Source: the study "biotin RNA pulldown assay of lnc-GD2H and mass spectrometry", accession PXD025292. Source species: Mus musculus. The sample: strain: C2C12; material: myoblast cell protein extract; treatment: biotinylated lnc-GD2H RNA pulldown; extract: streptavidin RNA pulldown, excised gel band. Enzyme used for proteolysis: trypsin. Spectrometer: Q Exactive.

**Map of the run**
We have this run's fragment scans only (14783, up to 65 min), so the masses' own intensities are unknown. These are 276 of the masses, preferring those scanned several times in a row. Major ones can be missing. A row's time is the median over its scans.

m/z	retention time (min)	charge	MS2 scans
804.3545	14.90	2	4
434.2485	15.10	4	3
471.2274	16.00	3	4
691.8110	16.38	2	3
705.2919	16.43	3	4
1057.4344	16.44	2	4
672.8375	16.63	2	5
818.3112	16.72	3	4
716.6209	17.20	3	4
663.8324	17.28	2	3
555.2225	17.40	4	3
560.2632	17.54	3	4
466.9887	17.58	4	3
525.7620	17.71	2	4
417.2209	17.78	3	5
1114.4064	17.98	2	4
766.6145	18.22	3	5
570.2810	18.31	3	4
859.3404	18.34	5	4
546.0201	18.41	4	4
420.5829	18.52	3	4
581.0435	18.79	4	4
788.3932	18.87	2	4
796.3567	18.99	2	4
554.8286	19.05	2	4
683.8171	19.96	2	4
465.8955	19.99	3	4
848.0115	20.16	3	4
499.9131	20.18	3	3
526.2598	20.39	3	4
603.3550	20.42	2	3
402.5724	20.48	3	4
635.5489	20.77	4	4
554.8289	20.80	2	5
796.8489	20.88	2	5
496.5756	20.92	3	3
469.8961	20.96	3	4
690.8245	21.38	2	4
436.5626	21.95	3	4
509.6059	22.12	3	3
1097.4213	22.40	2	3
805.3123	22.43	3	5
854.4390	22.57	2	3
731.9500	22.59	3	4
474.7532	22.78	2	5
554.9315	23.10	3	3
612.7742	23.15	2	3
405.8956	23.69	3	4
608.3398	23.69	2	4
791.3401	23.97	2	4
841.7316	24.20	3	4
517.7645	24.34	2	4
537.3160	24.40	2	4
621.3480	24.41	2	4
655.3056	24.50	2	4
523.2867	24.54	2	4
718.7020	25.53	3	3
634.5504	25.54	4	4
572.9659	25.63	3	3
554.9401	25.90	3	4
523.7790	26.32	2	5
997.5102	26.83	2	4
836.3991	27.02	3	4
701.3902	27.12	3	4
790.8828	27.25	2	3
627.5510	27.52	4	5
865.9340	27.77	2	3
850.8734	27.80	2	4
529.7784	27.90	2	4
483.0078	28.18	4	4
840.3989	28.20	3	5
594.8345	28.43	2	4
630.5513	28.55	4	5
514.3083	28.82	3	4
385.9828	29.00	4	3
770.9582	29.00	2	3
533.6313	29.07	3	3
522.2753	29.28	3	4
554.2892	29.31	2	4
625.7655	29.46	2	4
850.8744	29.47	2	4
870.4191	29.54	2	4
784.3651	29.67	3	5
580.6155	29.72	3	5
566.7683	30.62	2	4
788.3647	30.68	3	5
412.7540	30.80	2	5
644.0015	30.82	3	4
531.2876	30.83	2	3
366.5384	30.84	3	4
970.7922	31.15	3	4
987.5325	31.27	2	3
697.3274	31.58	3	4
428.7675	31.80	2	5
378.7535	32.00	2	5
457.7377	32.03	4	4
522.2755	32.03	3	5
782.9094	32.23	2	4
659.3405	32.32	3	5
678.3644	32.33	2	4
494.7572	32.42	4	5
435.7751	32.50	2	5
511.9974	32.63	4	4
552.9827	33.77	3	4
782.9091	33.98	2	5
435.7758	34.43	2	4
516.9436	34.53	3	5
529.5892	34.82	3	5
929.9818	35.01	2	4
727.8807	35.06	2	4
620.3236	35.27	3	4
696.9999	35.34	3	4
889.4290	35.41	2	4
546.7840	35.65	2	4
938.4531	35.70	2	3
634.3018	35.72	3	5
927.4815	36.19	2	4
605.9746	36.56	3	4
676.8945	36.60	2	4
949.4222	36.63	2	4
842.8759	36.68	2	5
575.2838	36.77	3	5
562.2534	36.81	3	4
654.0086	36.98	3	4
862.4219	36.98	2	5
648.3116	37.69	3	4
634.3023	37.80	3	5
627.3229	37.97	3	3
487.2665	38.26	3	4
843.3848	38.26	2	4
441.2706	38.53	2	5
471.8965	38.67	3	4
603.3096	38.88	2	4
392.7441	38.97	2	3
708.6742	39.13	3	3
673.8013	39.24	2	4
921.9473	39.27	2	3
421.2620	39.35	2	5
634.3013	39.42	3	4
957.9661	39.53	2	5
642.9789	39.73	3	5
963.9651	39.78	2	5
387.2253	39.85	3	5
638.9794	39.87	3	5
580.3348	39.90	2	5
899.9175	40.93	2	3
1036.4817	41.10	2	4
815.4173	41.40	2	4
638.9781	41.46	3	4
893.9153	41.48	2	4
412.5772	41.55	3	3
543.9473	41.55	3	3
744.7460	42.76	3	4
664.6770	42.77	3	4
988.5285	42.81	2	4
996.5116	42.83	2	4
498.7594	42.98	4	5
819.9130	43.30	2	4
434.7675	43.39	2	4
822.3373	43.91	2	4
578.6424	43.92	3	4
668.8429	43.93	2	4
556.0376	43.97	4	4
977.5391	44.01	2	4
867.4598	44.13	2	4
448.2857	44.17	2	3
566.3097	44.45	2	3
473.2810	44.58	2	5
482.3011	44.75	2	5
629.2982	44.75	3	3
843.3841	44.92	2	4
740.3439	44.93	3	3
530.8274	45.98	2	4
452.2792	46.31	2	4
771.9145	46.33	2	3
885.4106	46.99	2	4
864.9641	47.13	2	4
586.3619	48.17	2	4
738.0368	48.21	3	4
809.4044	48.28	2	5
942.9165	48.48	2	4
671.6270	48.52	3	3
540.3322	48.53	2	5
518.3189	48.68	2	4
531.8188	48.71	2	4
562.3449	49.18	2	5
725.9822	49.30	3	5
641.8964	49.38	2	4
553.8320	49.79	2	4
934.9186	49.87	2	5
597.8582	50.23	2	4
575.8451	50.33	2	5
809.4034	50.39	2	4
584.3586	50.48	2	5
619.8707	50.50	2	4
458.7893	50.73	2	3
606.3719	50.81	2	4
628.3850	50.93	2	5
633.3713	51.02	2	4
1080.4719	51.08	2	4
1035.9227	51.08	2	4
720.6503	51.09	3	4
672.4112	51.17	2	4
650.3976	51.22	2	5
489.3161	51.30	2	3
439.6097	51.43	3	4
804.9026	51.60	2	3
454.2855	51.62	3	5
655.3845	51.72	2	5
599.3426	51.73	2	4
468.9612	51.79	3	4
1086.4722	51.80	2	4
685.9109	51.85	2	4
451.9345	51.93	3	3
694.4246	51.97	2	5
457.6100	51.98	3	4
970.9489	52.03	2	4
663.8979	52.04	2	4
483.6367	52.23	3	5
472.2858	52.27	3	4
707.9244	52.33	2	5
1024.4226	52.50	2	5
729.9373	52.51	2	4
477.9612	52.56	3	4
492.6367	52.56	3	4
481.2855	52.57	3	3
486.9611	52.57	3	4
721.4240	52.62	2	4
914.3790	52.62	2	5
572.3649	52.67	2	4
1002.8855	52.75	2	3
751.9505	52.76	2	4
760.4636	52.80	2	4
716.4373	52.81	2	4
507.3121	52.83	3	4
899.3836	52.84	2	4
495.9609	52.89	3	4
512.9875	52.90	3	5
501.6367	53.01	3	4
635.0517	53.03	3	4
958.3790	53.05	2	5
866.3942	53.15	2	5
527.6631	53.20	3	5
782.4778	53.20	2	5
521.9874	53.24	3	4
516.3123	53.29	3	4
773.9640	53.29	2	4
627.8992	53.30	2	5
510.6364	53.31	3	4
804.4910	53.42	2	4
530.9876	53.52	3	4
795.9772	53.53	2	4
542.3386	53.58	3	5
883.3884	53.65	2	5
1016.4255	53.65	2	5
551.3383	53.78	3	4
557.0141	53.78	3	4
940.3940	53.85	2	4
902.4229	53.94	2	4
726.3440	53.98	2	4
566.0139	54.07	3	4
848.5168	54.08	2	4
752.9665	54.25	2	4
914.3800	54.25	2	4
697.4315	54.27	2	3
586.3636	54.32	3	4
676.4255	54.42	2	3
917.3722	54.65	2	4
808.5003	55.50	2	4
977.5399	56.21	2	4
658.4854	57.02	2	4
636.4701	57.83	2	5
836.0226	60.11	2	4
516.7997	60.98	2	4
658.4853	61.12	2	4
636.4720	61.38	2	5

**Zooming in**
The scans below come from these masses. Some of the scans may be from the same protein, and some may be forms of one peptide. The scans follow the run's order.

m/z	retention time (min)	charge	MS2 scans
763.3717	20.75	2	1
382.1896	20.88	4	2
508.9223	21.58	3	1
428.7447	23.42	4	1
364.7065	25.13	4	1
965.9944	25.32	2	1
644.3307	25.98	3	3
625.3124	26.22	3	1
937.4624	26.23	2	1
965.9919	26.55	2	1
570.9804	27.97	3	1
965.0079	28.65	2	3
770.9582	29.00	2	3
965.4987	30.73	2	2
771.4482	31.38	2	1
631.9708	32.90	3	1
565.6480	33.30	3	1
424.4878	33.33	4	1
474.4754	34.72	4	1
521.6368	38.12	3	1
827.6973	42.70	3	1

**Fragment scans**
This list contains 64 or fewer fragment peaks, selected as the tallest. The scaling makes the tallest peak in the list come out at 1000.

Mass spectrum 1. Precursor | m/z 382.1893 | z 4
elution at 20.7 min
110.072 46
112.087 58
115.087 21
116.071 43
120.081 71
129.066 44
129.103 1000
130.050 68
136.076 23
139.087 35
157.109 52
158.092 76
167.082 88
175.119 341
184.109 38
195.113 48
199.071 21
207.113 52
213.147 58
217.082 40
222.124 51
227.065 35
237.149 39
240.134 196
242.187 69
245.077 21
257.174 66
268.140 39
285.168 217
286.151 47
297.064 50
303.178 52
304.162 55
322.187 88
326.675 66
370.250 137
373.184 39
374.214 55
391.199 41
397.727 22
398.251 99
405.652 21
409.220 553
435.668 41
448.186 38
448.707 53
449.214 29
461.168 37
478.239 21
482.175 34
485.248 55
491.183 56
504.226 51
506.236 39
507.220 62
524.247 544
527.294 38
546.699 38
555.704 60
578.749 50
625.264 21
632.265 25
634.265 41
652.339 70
Match: LKQMEDEKN[Deamidated]SFR, probability 0.99
Source protein: Myosin-9 (Myh9, Q8VDD5)
Explained peaks:
112.087	imm(R-NH3)
120.081	imm(F)
157.109	y1-H2O
158.092	y1-NH3
175.119	y1
217.082	ED-CO internal
227.065	ED-H2O internal
242.187	b2
245.077	ED internal
322.187	y2
326.675	y5(2+)
370.250	b3
373.184	b6(2+)
391.199	y6(2+)
409.220	y3
448.707	y7(2+)
504.226	y8-H2O(2+)
506.236	y4-H2O
507.220	y4-NH3
524.247	y4
578.749	y9(2+)
634.265	y10-NH3(2+)
652.339	y5

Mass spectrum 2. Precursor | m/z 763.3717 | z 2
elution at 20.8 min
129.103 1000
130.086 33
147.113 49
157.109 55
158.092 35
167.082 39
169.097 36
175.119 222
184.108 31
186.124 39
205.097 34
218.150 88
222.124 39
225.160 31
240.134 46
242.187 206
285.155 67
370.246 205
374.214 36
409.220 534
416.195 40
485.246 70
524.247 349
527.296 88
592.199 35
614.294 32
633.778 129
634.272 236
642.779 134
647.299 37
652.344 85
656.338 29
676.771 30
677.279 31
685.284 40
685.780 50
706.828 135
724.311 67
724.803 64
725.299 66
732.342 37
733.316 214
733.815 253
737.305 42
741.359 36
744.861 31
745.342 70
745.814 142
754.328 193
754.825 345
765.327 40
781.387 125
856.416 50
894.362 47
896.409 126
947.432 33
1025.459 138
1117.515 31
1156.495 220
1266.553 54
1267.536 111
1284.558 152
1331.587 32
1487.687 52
Same neutral mass as scan 1, in a different charge state and at about the same time. Recurring here: scan 1's b2, b3, y1, y3, y4 and y5.
Match: LKQMEDEKN[Deamidated]SFR, probability 0.99
Source protein: Myosin-9 (Myh9, Q8VDD5)
Explained peaks:
157.109	y1-H2O
158.092	y1-NH3
175.119	y1
225.160	b2-NH3
242.187	b2
370.246	b3
409.220	y3
524.247	y4
633.778	y10-H2O(2+)
634.272	y10-NH3(2+)
642.779	y10(2+)
652.344	y5
706.828	y11(2+)
781.387	y6
896.409	y7
1025.459	y8
1117.515	b9
1156.495	y9
1266.553	y10-H2O
1267.536	y10-NH3
1284.558	y10

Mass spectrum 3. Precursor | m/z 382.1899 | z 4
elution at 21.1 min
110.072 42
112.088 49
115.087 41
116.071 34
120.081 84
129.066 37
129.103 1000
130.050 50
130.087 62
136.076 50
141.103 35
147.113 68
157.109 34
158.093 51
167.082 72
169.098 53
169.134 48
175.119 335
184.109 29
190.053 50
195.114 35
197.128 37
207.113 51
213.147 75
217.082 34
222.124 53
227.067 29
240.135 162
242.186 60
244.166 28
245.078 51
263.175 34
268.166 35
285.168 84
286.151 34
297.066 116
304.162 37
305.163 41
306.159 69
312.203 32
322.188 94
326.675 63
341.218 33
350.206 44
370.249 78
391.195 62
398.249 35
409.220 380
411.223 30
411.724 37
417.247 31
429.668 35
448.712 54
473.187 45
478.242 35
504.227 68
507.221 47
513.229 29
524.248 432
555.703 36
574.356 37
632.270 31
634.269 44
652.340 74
The same neutral mass as scan 2, in a different charge state and at about the same time. Recurring here: scan 2's b2, b3, y1, y3, y4 and y5.
Match: LKQMEDEKN[Deamidated]SFR, probability 0.99
Source protein: Myosin-9 (Myh9, Q8VDD5)
Explained peaks:
112.088	imm(R-NH3)
120.081	imm(F)
157.109	y1-H2O
158.093	y1-NH3
175.119	y1
242.186	b2
305.163	y2-NH3
322.188	y2
326.675	y5(2+)
370.249	b3
391.195	y6(2+)
409.220	y3
448.712	y7(2+)
504.227	y8-H2O(2+)
507.221	y4-NH3
513.229	y8(2+)
524.248	y4
634.269	y10-NH3(2+)
652.340	y5

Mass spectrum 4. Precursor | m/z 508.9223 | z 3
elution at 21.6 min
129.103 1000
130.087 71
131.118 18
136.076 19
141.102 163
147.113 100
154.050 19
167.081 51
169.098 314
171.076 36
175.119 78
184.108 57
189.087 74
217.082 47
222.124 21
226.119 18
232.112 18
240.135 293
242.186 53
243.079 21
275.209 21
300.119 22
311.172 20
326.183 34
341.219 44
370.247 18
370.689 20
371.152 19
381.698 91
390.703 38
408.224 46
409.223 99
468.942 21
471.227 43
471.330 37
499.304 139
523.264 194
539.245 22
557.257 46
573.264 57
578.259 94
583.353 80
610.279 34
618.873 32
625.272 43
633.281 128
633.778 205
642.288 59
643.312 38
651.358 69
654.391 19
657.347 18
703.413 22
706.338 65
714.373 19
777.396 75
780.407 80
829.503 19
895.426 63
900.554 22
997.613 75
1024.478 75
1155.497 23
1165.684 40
Against scan 1, this peptide measures about 0.98 Da lighter. The peaks in common include that scan's b2, b3, y1 and y3. Moved by the same mass, divided by the ion's charge: that scan's y4 to 523.264, y5 to 651.358, y5(2+) to 326.183, y6(2+) to 390.703, y9(2+) to 578.259.
Match: LKQMEDEKNSFR, probability 0.99
Source protein: Myosin-9 (Myh9, Q8VDD5)
Explained peaks:
175.119	y1
242.186	b2
326.183	y5(2+)
370.247	b3
381.698	y6-H2O(2+)
390.703	y6(2+)
409.223	y3
471.227	y11(3+)
523.264	y4
578.259	y9(2+)
633.281	y10-H2O(2+)
633.778	y10-NH3(2+)
642.288	y10(2+)
651.358	y5
706.338	y11(2+)
780.407	y6
895.426	y7
1024.478	y8

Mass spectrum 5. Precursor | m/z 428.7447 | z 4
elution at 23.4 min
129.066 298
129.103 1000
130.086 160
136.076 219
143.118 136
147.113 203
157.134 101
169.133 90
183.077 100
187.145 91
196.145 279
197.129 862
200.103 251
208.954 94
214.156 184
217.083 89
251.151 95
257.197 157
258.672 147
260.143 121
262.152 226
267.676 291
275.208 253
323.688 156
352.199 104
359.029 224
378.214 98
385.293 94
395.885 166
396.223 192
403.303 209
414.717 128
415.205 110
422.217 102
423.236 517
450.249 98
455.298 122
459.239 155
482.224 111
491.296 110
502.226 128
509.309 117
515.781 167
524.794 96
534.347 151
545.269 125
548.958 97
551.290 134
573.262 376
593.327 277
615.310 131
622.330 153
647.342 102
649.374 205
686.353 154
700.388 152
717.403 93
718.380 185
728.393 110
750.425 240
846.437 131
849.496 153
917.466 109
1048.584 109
Match: QIATLHAQVTDMKKK, probability 0.98
Source protein: Myosin-9 (Myh9, Q8VDD5)
Explained peaks:
129.103	y1-H2O
130.086	y1-NH3
147.113	y1
214.156	a2
257.197	y2-H2O
267.676	y4(2+)
275.208	y2
323.688	b6-H2O(2+)
352.199	TLH internal
385.293	y3-H2O
395.885	y10(3+)
396.223	b4-H2O
403.303	y3
423.236	b8-H2O(2+)
450.249	LHAQ internal
509.309	b5-H2O
515.781	y9-H2O(2+)
524.794	y9(2+)
534.347	y4
593.327	y10(2+)
647.342	b6-NH3
649.374	y5
700.388	y12(2+)
717.403	b7-H2O
718.380	b7-NH3
750.425	y6
846.437	b8-NH3
849.496	y7
1048.584	y9

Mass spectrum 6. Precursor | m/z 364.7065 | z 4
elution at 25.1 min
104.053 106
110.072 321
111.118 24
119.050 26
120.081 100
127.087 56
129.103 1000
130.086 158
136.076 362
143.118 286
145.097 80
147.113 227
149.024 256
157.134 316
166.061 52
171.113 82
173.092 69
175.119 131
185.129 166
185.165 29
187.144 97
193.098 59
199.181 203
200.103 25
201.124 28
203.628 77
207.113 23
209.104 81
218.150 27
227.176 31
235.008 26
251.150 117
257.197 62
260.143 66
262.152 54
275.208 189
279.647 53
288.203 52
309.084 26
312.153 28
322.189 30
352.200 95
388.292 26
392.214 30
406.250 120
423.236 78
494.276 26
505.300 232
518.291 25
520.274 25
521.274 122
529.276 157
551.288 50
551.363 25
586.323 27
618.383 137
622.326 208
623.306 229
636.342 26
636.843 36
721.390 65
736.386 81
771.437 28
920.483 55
Match: IATLHAQVTDMKK, probability 0.99
Source protein: Myosin-9 (Myh9, Q8VDD5)
Explained peaks:
104.053	imm(M)
110.072	imm(H)
129.103	y1-H2O
130.086	y1-NH3
147.113	y1
157.134	a2
185.129	b2
203.628	y3(2+)
257.197	y2-H2O
275.208	y2
322.189	LHA internal
352.200	TLH internal
406.250	y3
423.236	ATLH internal
520.274	y9-H2O(2+)
521.274	y4
529.276	y9(2+)
622.326	y5
636.342	y11(2+)
636.843	y11(2+) isotope
721.390	y6
920.483	y8

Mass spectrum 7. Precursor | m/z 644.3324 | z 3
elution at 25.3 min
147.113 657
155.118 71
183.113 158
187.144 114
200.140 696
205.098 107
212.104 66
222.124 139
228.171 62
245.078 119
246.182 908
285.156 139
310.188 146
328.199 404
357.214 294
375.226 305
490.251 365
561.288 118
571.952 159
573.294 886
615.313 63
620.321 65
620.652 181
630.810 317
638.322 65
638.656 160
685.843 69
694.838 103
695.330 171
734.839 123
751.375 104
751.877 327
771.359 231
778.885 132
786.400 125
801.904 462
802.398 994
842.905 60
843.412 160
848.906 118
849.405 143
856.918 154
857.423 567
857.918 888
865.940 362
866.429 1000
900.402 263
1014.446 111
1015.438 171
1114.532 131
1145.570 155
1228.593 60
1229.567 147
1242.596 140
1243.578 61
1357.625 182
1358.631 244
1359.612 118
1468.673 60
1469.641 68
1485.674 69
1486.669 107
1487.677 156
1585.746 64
Match: AKQTLEN[Deamidated]ERGELAN[Deamidated]EVK, probability 0.99
Source protein: Myosin-9 (Myh9, Q8VDD5)
Explained peaks:
147.113	y1
183.113	b2-NH3
200.140	b2
228.171	y2-H2O
245.078	EN[Deamidated] internal
246.182	y2
310.188	b3-H2O
328.199	b3
357.214	y3-H2O
375.226	y3
490.251	y4
561.288	y5
573.294	y10(2+)
620.652	y16(3+)
630.810	y11(2+)
638.322	parent-H2O(3+)
638.656	parent-NH3(3+)
685.843	b12(2+)
695.330	y12(2+)
751.877	y13(2+)
778.885	b14(2+)
786.400	b7
802.398	y14(2+)
843.412	b15(2+)
857.423	y15-H2O(2+)
857.918	y15-NH3(2+)
866.429	y15(2+)
1145.570	y10
1242.596	y11-H2O
1243.578	y11-NH3

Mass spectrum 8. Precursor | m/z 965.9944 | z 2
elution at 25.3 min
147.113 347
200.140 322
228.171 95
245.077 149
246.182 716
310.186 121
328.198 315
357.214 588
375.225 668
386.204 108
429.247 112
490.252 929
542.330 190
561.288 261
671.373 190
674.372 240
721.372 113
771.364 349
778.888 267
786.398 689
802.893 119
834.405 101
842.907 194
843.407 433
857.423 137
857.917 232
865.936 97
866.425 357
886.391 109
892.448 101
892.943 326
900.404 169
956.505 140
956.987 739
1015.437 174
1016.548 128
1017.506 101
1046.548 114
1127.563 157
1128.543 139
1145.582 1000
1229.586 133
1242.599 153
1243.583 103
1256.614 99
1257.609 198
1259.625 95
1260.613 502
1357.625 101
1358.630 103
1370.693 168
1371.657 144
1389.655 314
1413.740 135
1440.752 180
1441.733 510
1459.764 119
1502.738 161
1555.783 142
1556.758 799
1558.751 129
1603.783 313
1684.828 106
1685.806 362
The same neutral mass as scan 7, in a different charge state and at about the same time. Recurring here: scan 7's b15(2+), y1, y2, y3, y4, y5, y10 and y15(2+).
Match: AKQTLEN[Deamidated]ERGELAN[Deamidated]EVK, probability 0.99
Source protein: Myosin-9 (Myh9, Q8VDD5)
Explained peaks:
147.113	y1
200.140	b2
228.171	y2-H2O
245.077	EN[Deamidated] internal
246.182	y2
310.186	b3-H2O
328.198	b3
357.214	y3-H2O
375.225	y3
429.247	b4
490.252	y4
542.330	b5
561.288	y5
671.373	b6
674.372	y6
721.372	b13(2+)
778.888	b14(2+)
786.398	b7
834.405	b15-H2O(2+)
843.407	b15(2+)
857.423	y15-H2O(2+)
857.917	y15-NH3(2+)
866.425	y15(2+)
892.943	b16(2+)
956.987	parent-H2O(2+)
1016.548	y9
1127.563	y10-H2O
1145.582	y10
1242.599	y11-H2O
1243.583	y11-NH3
1257.609	b11
1260.613	y11
1370.693	b12
1389.655	y12
1413.740	a13
1441.733	b13
1502.738	y13
1556.758	b14
1603.783	y14
1685.806	b15

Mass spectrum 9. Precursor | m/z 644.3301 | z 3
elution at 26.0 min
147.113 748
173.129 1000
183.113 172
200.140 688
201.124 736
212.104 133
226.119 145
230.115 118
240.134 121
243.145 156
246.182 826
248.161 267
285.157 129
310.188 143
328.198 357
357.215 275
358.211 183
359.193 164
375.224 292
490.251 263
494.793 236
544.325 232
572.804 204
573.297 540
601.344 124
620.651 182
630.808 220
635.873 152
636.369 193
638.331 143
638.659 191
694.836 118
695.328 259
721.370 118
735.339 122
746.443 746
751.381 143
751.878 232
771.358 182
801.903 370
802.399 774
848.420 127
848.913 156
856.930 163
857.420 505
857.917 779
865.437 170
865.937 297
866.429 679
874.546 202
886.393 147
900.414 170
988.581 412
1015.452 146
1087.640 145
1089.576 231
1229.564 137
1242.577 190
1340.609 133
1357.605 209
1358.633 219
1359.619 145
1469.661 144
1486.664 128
Same neutral mass as scan 8, at another charge. The peaks in common include scan 8's b2, b3, b13(2+), y1, y2, y3, y4 and y15(2+).
Match: AKQTLEN[Deamidated]ERGELAN[Deamidated]EVK, probability 0.98
Source protein: Myosin-9 (Myh9, Q8VDD5)
Explained peaks:
147.113	y1
183.113	b2-NH3
200.140	b2
212.104	QT-H2O internal
230.115	QT internal
246.182	y2
310.188	b3-H2O
328.198	b3
357.215	y3-H2O
358.211	KQT internal
375.224	y3
490.251	y4
573.297	y10(2+)
620.651	y16(3+)
630.808	y11(2+)
638.331	parent-H2O(3+)
638.659	parent-NH3(3+)
695.328	y12(2+)
721.370	b13(2+)
751.878	y13(2+)
802.399	y14(2+)
857.420	y15-H2O(2+)
857.917	y15-NH3(2+)
866.429	y15(2+)

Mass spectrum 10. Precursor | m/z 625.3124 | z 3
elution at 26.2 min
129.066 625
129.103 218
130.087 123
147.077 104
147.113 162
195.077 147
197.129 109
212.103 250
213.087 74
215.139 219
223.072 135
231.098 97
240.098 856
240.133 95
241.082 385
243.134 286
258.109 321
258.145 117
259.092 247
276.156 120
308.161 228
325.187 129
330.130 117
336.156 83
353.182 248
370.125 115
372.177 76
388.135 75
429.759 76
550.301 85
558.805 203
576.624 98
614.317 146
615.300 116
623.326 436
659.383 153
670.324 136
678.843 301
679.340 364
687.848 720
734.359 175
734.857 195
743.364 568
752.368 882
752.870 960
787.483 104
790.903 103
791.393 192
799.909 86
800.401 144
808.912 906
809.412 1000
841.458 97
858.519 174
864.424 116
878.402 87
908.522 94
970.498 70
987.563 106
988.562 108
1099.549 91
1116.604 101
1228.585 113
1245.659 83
Match: EQLEEEEEAKRNLEK, probability 0.99
Source protein: Myosin-9 (Myh9, Q8VDD5)
Explained peaks:
129.103	y1-H2O
130.087	y1-NH3
147.113	y1
215.139	LE-CO internal
231.098	EE-CO internal
240.098	b2-H2O
241.082	b2-NH3
243.134	LE internal
258.109	b2
258.145	y2-H2O
259.092	EE internal
276.156	y2
330.130	EEA internal
353.182	b3-H2O
370.125	EEE-H2O internal
372.177	LEE internal
388.135	EEE internal
429.759	y7(2+)
558.805	y9(2+)
614.317	y10-H2O(2+)
623.326	y10(2+)
659.383	y5
678.843	y11-H2O(2+)
679.340	y11-NH3(2+)
687.848	y11(2+)
743.364	y12-H2O(2+)
752.368	y12(2+)
752.870	y12(2+) isotope
787.483	y6
799.909	y13-H2O(2+)
800.401	y13-NH3(2+)
808.912	y13(2+)
809.412	y13(2+) isotope
858.519	y7
987.563	y8
988.562	y8 isotope
1116.604	y9
1245.659	y10

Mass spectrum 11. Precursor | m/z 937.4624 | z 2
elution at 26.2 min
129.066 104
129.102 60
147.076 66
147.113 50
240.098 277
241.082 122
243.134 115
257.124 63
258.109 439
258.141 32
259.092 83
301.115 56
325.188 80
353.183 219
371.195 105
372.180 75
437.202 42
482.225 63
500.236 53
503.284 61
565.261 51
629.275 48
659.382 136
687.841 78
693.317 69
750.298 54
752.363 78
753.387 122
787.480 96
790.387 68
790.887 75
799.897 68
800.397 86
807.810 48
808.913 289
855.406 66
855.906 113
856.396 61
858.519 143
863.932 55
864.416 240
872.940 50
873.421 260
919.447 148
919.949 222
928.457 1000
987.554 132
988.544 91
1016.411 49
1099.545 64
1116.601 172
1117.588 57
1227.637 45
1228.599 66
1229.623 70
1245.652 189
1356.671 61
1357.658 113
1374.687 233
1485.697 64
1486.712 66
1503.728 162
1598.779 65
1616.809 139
Same neutral mass as scan 10, in a different charge state and at about the same time. The peaks in common include scan 10's y6, y7, y8, y9, y10, y11(2+), y12(2+) and y13(2+).
Match: EQLEEEEEAKRNLEK, probability 0.99
Source protein: Myosin-9 (Myh9, Q8VDD5)
Explained peaks:
129.102	y1-H2O
147.113	y1
240.098	b2-H2O
241.082	b2-NH3
243.134	LE internal
258.109	b2
258.141	y2-H2O
259.092	EE internal
353.183	b3-H2O
371.195	b3
372.180	LEE internal
482.225	b4-H2O
500.236	b4
503.284	y4
629.275	b5
659.382	y5
687.841	y11(2+)
752.363	y12(2+)
787.480	y6
790.887	b13-H2O(2+)
799.897	b13(2+)
800.397	y13-NH3(2+)
808.913	y13(2+)
855.406	b14-H2O(2+)
855.906	b14-NH3(2+)
858.519	y7
863.932	y14-H2O(2+)
864.416	b14(2+)
872.940	y14(2+)
928.457	parent-H2O(2+)
987.554	y8
1016.411	b8
1116.601	y9
1227.637	y10-H2O
1228.599	y10-NH3
1245.652	y10
1356.671	y11-H2O
1357.658	y11-NH3
1374.687	y11
1485.697	b12
1486.712	y12-NH3
1503.728	y12
1598.779	b13
1616.809	y13

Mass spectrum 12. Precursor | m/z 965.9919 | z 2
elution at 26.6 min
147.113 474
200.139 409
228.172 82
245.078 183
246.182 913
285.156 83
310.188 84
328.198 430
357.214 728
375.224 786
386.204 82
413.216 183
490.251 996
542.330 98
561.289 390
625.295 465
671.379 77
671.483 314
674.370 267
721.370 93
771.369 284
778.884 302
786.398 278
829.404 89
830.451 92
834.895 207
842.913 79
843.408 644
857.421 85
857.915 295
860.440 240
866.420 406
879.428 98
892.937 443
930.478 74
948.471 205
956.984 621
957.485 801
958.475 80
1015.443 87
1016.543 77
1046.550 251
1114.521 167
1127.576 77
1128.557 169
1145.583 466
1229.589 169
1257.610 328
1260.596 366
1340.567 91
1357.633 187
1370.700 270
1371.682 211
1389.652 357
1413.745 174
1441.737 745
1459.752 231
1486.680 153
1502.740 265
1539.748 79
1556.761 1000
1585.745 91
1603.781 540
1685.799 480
Same neutral mass as scan 9, in a different charge state. Recurring here: that scan's b2, b3, b13(2+), y1, y2, y3, y4 and y15(2+).
Match: AKQTLEN[Deamidated]ERGELAN[Deamidated]EVK, probability 0.99
Source protein: Myosin-9 (Myh9, Q8VDD5)
Explained peaks:
147.113	y1
200.139	b2
228.172	y2-H2O
245.078	EN[Deamidated] internal
246.182	y2
310.188	b3-H2O
328.198	b3
357.214	y3-H2O
375.224	y3
490.251	y4
542.330	b5
561.289	y5
671.379	b6
674.370	y6
721.370	b13(2+)
778.884	b14(2+)
786.398	b7
834.895	b15-NH3(2+)
843.408	b15(2+)
857.421	y15-H2O(2+)
857.915	y15-NH3(2+)
860.440	y8
866.420	y15(2+)
892.937	b16(2+)
930.478	y16(2+)
956.984	parent-H2O(2+)
957.485	parent-NH3(2+)
1016.543	y9
1127.576	y10-H2O
1128.557	b10
1145.583	y10
1257.610	b11
1260.596	y11
1370.700	b12
1389.652	y12
1413.745	a13
1441.737	b13
1502.740	y13
1539.748	b14-NH3
1556.761	b14
1603.781	y14
1685.799	b15

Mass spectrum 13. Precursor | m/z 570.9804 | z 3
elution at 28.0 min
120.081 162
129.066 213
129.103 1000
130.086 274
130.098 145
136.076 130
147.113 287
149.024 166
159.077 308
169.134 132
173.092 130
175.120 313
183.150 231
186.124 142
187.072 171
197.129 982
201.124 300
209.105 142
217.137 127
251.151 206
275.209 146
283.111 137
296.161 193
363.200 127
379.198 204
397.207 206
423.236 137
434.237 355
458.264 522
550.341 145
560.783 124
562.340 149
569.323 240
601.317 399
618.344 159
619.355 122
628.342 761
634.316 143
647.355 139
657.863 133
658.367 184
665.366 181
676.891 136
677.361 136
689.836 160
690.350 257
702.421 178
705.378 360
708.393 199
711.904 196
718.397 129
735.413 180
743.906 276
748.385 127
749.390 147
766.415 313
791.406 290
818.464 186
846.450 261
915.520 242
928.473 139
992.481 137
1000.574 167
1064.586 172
Match: [Gln->pyro-Glu]-QIATLHAQVTDM[Oxidation]KKK, probability 0.99
Source protein: Myosin-9 (Myh9, Q8VDD5)
Explained peaks:
129.103	y1-H2O
130.086	y1-NH3
147.113	y1
197.129	a2
275.209	y2
296.161	b3
379.198	b4-H2O
397.207	b4
423.236	ATLH internal
550.341	y4
569.323	y10-CH4SO(2+)
601.317	y10(2+)
619.355	a6
647.355	b6
657.863	y11(2+)
658.367	y11(2+) isotope
665.366	y5
702.421	y6-CH4SO
708.393	y12(2+)
711.904	y13-CH4SO(2+)
718.397	b7
743.906	y13(2+)
749.390	y6-NH3
766.415	y6
846.450	b8
1000.574	y9-CH4SO
1064.586	y9

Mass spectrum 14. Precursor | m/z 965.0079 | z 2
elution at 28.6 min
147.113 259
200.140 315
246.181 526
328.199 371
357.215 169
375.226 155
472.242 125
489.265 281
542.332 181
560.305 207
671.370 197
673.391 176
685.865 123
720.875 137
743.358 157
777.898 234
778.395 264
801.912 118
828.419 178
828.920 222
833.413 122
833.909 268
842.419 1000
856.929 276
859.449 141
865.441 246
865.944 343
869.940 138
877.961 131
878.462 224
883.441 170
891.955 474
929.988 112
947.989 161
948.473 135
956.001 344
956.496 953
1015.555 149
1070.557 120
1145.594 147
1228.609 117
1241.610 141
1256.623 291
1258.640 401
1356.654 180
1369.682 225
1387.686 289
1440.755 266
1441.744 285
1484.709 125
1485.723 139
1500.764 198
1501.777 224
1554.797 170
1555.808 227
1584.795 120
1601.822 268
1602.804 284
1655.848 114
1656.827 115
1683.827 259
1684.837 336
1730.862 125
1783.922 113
Against scan 9, the neutral mass is about 1.97 Da lighter. Recurring here: scan 9's b2, b3, y1, y2 and y3. Shifted by that mass, divided by the ion's charge: that scan's y15(2+) to 865.441.
Match: AKQTLENERGELANEVK, probability 0.99
Source protein: Myosin-9 (Myh9, Q8VDD5)
Explained peaks:
147.113	y1
200.140	b2
246.181	y2
328.199	b3
357.215	y3-H2O
375.226	y3
472.242	y4-NH3
489.265	y4
542.332	b5
560.305	y5
671.370	b6
673.391	y6
720.875	b13(2+)
777.898	b14(2+)
778.395	b14(2+) isotope
833.413	b15-H2O(2+)
833.909	b15-NH3(2+)
842.419	b15(2+)
856.929	y15-NH3(2+)
859.449	y8
865.441	y15(2+)
865.944	y15(2+) isotope
883.441	b16-NH3(2+)
891.955	b16(2+)
956.001	parent-H2O(2+)
956.496	parent-NH3(2+)
1015.555	y9
1070.557	b9
1241.610	y11-NH3
1256.623	b11
1258.640	y11
1387.686	y12
1440.755	b13
1500.764	y13
1501.777	y13 isotope
1554.797	b14
1555.808	b14 isotope
1584.795	y14-NH3
1601.822	y14
1683.827	b15
1684.837	b15 isotope

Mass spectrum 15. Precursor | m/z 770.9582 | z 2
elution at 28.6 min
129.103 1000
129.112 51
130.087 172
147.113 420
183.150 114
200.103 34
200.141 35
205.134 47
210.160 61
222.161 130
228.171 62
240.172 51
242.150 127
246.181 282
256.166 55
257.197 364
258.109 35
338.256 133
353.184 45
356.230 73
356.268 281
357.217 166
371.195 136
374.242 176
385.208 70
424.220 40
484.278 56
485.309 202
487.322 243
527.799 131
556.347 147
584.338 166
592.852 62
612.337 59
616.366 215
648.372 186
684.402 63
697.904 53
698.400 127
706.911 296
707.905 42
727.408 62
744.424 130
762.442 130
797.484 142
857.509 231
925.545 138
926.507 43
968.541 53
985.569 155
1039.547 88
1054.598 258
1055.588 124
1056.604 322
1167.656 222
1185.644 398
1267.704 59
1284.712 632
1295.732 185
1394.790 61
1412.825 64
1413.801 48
Match: KKVEAQLQELQVK, probability 0.99
Source protein: Myosin-9 (Myh9, Q8VDD5)
Explained peaks:
129.103	y1-H2O
130.087	y1-NH3
147.113	y1
200.103	AQ internal
228.171	y2-H2O
240.172	b2-NH3
242.150	QL internal
246.181	y2
257.197	b2
258.109	QE internal
338.256	b3-H2O
353.184	LQE-H2O internal
356.230	y3-H2O
356.268	b3
357.217	y3-NH3
371.195	LQE internal
374.242	y3
484.278	y8-H2O(2+)
485.309	b4
487.322	y4
527.799	b9(2+)
556.347	b5
584.338	b10(2+)
616.366	y5
648.372	b11(2+)
684.402	b6
697.904	b12(2+)
698.400	y12-NH3(2+)
706.911	y12(2+)
727.408	y6-NH3
744.424	y6
762.442	parent-NH3(2+)
797.484	b7
857.509	y7
925.545	b8
968.541	y8-NH3
985.569	y8
1054.598	b9
1056.604	y9
1167.656	b10
1185.644	y10
1267.704	y11-NH3
1284.712	y11
1295.732	b11
1394.790	b12
1412.825	y12

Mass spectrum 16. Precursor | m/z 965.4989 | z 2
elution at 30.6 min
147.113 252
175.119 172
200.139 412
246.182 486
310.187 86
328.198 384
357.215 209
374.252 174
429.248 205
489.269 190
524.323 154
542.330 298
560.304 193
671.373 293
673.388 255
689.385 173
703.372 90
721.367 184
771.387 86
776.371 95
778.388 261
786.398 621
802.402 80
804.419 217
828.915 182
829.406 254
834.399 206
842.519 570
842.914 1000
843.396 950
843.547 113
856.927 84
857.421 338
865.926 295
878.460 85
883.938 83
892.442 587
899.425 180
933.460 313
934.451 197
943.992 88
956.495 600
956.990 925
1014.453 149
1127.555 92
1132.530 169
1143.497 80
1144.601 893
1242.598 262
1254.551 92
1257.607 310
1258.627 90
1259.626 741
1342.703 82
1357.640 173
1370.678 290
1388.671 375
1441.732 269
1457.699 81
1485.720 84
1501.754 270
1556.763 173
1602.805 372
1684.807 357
Against scan 9, this peptide measures about 0.99 Da lighter. Shared peaks include that scan's b2, b3, b13(2+), y1 and y2. Moved by the same mass, divided by the ion's charge: scan 9's y4 to 489.269, y15(2+) to 865.926.
Match: AKQTLEN[Deamidated]ERGELANEVK, probability 0.99
Source protein: Myosin-9 (Myh9, Q8VDD5)
Explained peaks:
147.113	y1
200.139	b2
246.182	y2
310.187	b3-H2O
328.198	b3
357.215	y3-H2O
429.248	b4
489.269	y4
524.323	b5-H2O
542.330	b5
560.304	y5
671.373	b6
673.388	y6
721.367	b13(2+)
778.388	b14(2+)
786.398	b7
834.399	b15-NH3(2+)
842.914	b15(2+)
856.927	y15-H2O(2+)
857.421	y15-NH3(2+)
865.926	y15(2+)
883.938	b16-NH3(2+)
892.442	b16(2+)
956.495	parent-H2O(2+)
956.990	parent-NH3(2+)
1127.555	y10-NH3
1144.601	y10
1242.598	y11-NH3
1257.607	b11
1259.626	y11
1342.703	a12
1370.678	b12
1388.671	y12
1441.732	b13
1501.754	y13
1602.805	y14
1684.807	b15

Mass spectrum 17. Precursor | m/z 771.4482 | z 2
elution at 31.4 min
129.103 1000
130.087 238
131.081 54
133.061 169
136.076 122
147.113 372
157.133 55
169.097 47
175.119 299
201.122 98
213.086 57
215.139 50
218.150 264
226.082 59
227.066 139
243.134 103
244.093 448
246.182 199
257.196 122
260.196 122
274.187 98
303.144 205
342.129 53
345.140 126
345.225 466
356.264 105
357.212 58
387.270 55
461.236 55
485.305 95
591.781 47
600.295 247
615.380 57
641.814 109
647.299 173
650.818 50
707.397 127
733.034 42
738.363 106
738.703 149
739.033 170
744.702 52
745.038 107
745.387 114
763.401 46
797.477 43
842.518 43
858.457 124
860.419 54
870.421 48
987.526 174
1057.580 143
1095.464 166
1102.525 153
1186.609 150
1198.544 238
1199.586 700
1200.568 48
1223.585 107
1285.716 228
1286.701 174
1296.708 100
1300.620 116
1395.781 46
Compared with scan 15, the neutral mass is about 0.98 Da heavier. Shared peaks include scan 15's b2, b3, b4, b7, y1 and y2. Shifted by that mass: scan 15's b11 to 1296.708, b12 to 1395.781, y9 to 1057.580, y10 to 1186.609, y11 to 1285.716.
Match: KKVEAQLQELQ[Deamidated]VK, probability 0.50 / KKVEAQLQ[Deamidated]ELQVK, probability 0.40
Source protein: Myosin-9 (Myh9, Q8VDD5)
Explained peaks, taking the likeliest candidate:
129.103	y1-H2O
130.087	y1-NH3
147.113	y1
246.182	y2
257.196	b2
356.264	b3
357.212	y3-H2O
485.305	b4
707.397	y12(2+)
797.477	b7
1057.580	y9
1186.609	y10
1285.716	y11
1296.708	b11
1395.781	b12

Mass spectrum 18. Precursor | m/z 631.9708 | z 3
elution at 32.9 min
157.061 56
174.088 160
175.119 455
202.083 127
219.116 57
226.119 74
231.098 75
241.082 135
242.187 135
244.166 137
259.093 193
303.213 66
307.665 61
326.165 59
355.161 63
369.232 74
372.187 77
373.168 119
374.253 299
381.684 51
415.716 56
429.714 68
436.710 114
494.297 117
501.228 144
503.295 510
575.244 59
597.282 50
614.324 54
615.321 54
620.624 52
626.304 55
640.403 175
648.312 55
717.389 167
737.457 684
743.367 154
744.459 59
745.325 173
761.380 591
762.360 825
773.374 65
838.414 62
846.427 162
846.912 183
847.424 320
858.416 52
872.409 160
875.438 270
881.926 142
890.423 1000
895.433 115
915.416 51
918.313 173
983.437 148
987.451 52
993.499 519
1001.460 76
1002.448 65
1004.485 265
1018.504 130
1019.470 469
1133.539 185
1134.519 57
Match: NSFREQLEEEEEAKR, probability 0.99
Source protein: Myosin-9 (Myh9, Q8VDD5)
Explained peaks:
174.088	a2
175.119	y1
202.083	b2
231.098	EE-CO internal
241.082	EE-H2O internal
259.093	EE internal
303.213	y2
307.665	y5-H2O(2+)
372.187	y6-H2O(2+)
373.168	b6-NH3(2+)
374.253	y3
381.684	b6(2+)
429.714	b7-NH3(2+)
436.710	y7-H2O(2+)
501.228	y8-H2O(2+)
503.295	y4
614.324	y5-H2O
615.321	y5-NH3
626.304	parent-NH3(3+)
743.367	y6-H2O
745.325	b6-NH3
761.380	y6
762.360	b6
773.374	y12(2+)
838.414	y13-NH3(2+)
846.912	y13(2+)
858.416	b7-NH3
872.409	y7-H2O
875.438	b7
881.926	y14-NH3(2+)
890.423	y7
987.451	b8-NH3
1001.460	y8-H2O
1002.448	y8-NH3
1004.485	b8
1019.470	y8
1133.539	b9

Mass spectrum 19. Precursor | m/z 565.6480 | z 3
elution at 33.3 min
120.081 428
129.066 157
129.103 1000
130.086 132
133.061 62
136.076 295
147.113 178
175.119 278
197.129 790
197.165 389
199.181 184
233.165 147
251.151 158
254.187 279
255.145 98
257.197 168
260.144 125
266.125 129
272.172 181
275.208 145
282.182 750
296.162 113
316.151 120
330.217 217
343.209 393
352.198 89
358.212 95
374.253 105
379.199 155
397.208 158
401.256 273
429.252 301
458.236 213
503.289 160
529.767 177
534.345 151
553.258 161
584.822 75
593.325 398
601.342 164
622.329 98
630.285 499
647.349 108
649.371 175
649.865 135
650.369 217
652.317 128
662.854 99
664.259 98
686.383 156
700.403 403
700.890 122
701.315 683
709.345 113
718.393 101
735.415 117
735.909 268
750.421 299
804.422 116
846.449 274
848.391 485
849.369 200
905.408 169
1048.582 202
Compared with scan 13, this peptide measures about 16.00 Da lighter. Recurring here: scan 13's b3, b4, b6, b7, b8, y1 and y2. Shifted by that mass, divided by the ion's charge: scan 13's y4 to 534.345, y5 to 649.371, y6 to 750.421, y9 to 1048.582, y10(2+) to 593.325.
Match: [Gln->pyro-Glu]-QIATLHAQVTDMKKK, probability 0.99
Source protein: Myosin-9 (Myh9, Q8VDD5)
Explained peaks:
129.103	y1-H2O
130.086	y1-NH3
147.113	y1
197.129	a2
257.197	y2-H2O
275.208	y2
296.162	b3
316.151	VTD internal
352.198	TLH internal
379.199	b4-H2O
397.208	b4
534.345	y4
593.325	y10(2+)
647.349	b6
649.371	y5
649.865	y11(2+)
718.393	b7
735.909	y13(2+)
750.421	y6
846.449	b8
1048.582	y9

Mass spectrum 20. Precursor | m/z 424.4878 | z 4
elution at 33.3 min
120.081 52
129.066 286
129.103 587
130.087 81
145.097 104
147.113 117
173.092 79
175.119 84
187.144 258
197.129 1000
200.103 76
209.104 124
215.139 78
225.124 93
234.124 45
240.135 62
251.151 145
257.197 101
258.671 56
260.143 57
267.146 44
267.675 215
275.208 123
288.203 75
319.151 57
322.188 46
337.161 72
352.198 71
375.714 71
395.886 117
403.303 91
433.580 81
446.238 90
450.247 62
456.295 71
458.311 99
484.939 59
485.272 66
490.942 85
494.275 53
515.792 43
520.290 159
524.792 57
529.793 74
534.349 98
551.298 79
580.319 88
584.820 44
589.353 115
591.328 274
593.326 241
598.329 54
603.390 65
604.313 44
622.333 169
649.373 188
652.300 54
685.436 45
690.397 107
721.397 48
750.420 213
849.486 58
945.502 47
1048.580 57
Same neutral mass as scan 19, at another charge and at about the same time. The peaks in common include scan 19's y1, y2, y4, y5, y6, y9 and y10(2+).
Match: [Gln->pyro-Glu]-QIATLHAQVTDMKKK, probability 0.99
Source protein: Myosin-9 (Myh9, Q8VDD5)
Explained peaks:
129.103	y1-H2O
130.087	y1-NH3
145.097	AT-CO internal
147.113	y1
173.092	AT internal
187.144	TL-CO internal
197.129	a2
200.103	AQ internal
209.104	HA internal
215.139	TL internal
225.124	b2
251.151	LH internal
257.197	y2-H2O
260.143	MK internal
267.675	y4(2+)
275.208	y2
322.188	LHA internal
337.161	HAQ internal
352.198	TLH internal
375.714	y6(2+)
395.886	y10(3+)
403.303	y3
433.580	y11(3+)
450.247	LHAQ internal
490.942	y13(3+)
515.792	y9-H2O(2+)
524.792	y9(2+)
534.349	y4
593.326	y10(2+)
649.373	y5
750.420	y6
849.486	y7
1048.580	y9

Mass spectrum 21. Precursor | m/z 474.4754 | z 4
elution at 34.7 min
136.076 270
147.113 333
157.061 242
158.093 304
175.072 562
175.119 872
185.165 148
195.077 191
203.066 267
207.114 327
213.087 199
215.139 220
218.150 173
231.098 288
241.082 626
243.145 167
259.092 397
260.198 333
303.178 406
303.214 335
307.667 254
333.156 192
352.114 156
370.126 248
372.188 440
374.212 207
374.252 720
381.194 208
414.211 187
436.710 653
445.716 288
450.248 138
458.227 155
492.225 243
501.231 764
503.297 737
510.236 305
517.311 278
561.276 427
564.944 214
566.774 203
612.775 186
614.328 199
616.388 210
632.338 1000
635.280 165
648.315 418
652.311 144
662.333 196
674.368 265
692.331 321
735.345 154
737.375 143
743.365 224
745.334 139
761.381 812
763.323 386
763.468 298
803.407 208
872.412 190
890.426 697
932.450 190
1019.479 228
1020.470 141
Compared with scan 18, this peptide measures about 0.98 Da heavier. Shared peaks include that scan's y1, y2, y3, y4, y6 and y7. Moved by the same mass: that scan's b2 to 203.066.
Match: N[Deamidated]SFREQLEEEEEAKR, probability 0.90
Source protein: Myosin-9 (Myh9, Q8VDD5)
Explained peaks:
158.093	y1-NH3
175.072	a2
175.119	y1
203.066	b2
231.098	EE-CO internal
241.082	EE-H2O internal
243.145	y4-H2O(2+)
259.092	EE internal
303.214	y2
307.667	y5-H2O(2+)
372.188	y6-H2O(2+)
374.252	y3
381.194	y6(2+)
414.211	REQ internal
436.710	y7-H2O(2+)
445.716	y7(2+)
458.227	EEAK internal
501.231	y8-H2O(2+)
503.297	y4
510.236	y8(2+)
561.276	FREQ internal
564.944	y13(3+)
566.774	y9(2+)
614.328	y5-H2O
632.338	y5
635.280	b5
743.365	y6-H2O
745.334	b6-H2O
761.381	y6
872.412	y7-H2O
890.426	y7

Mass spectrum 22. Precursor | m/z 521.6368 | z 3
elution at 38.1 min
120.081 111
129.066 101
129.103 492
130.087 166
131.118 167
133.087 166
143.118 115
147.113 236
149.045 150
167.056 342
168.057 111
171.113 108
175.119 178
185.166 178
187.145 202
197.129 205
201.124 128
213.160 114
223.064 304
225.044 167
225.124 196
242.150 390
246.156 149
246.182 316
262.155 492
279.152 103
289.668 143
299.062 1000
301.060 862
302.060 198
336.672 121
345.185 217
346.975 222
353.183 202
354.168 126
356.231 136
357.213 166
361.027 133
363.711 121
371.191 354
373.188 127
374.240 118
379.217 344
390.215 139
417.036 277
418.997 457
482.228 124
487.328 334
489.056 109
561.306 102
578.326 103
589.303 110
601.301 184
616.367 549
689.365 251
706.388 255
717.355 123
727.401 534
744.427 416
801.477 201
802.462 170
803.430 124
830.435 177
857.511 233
Compared with scan 15, the neutral mass is about 21.99 Da heavier. The peaks in common include that scan's y1, y2, y3, y4, y5, y6 and y7. Shifted by that mass: scan 15's b5 to 578.326, b6 to 706.388.
Match: KKVEAQLQELQVK + a sodium ion in place of a proton (+21.982 Da) (site open), probability 0.90
Source protein: Myosin-9 (Myh9, Q8VDD5)
Explained peaks:
129.103	b2(2+)
130.087	y1-NH3
147.113	y1
246.182	y2
289.668	b5(2+)
345.185	b6-NH3(2+)
353.183	LQE-H2O internal
356.231	y3-H2O
357.213	y3-NH3
363.711	y6-H2O(2+)
371.191	LQE internal
374.240	y3
487.328	y4
561.306	b5-NH3
578.326	b5
616.367	y5
689.365	b6-NH3
706.388	b6
727.401	y6-NH3
744.427	y6
857.511	y7

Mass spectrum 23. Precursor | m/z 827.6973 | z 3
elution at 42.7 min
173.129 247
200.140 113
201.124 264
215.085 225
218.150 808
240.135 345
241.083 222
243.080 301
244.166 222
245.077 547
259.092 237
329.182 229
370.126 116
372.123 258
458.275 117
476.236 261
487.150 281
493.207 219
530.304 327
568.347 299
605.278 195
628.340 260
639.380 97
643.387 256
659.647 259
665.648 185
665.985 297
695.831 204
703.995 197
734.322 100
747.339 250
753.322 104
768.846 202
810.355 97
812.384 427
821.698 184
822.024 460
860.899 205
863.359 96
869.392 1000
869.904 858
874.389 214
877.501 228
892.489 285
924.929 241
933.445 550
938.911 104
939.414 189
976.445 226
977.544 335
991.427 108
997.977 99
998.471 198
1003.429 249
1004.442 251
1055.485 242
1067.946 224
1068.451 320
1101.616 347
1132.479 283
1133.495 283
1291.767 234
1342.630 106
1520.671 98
Match: [Gln->pyro-Glu]-QMEDEKNSFREQLEEEEEAK, probability 0.99
Source protein: Myosin-9 (Myh9, Q8VDD5)
Explained peaks:
200.140	y2-H2O
201.124	y2-NH3
215.085	a2
218.150	y2
241.083	EE-H2O internal
243.080	b2
245.077	ED internal
259.092	EE internal
329.182	y3-H2O
372.123	b3
476.236	y4
487.150	b4
605.278	y5
703.995	y17(3+)
734.322	y6
753.322	b12(2+)
812.384	y13(2+)
821.698	parent-H2O(3+)
822.024	parent-NH3(3+)
860.899	y14-NH3(2+)
863.359	y7
869.392	y14(2+)
874.389	b14(2+)
924.929	y15-NH3(2+)
933.445	y15(2+)
938.911	b15(2+)
939.414	b15(2+) isotope
976.445	y8
997.977	y16(2+)
998.471	y16(2+) isotope
1003.429	b16(2+)
1055.485	y17(2+)
1067.946	b17(2+)
1068.451	b17(2+) isotope
1132.479	b18(2+)

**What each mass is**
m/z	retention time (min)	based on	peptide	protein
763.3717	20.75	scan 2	LKQMEDEKN[Deamidated]SFR	Myh9
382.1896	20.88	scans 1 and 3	LKQMEDEKN[Deamidated]SFR	Myh9
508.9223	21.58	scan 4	LKQMEDEKNSFR	Myh9
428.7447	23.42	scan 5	QIATLHAQVTDMKKK	Myh9
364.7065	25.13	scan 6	IATLHAQVTDMKK	Myh9
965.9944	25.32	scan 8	AKQTLEN[Deamidated]ERGELAN[Deamidated]EVK	Myh9
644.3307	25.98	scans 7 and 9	AKQTLEN[Deamidated]ERGELAN[Deamidated]EVK	Myh9
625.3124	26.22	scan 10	EQLEEEEEAKRNLEK	Myh9
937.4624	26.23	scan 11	EQLEEEEEAKRNLEK	Myh9
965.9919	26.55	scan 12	AKQTLEN[Deamidated]ERGELAN[Deamidated]EVK	Myh9
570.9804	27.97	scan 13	[Gln->pyro-Glu]-QIATLHAQVTDM[Oxidation]KKK	Myh9
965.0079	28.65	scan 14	AKQTLENERGELANEVK	Myh9
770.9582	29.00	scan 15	KKVEAQLQELQVK	Myh9
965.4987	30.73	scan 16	AKQTLEN[Deamidated]ERGELANEVK	Myh9
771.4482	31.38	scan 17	KKVEAQLQELQ[Deamidated]VK (site uncertain)	Myh9
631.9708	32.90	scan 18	NSFREQLEEEEEAKR	Myh9
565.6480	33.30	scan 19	[Gln->pyro-Glu]-QIATLHAQVTDMKKK	Myh9
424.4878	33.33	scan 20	[Gln->pyro-Glu]-QIATLHAQVTDMKKK	Myh9
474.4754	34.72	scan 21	N[Deamidated]SFREQLEEEEEAKR	Myh9
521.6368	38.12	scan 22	KKVEAQLQELQVK and a sodium ion in place of a proton (+21.982 Da), position not fixed by the fragments	Myh9
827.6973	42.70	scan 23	[Gln->pyro-Glu]-QMEDEKNSFREQLEEEEEAK	Myh9

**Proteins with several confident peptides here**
- Scans 1, 2, 3, 4, 5, 6, 7, 8, 9, 10, 11, 12, 13, 14, 15, 16, 17, 18, 19, 20, 21, 22 and 23: 8 peptides of Myosin-9 (Myh9, Q8VDD5). These scans cover residues 1218-1234, 1248-1260 and 1331-1372 of its 1960 residues.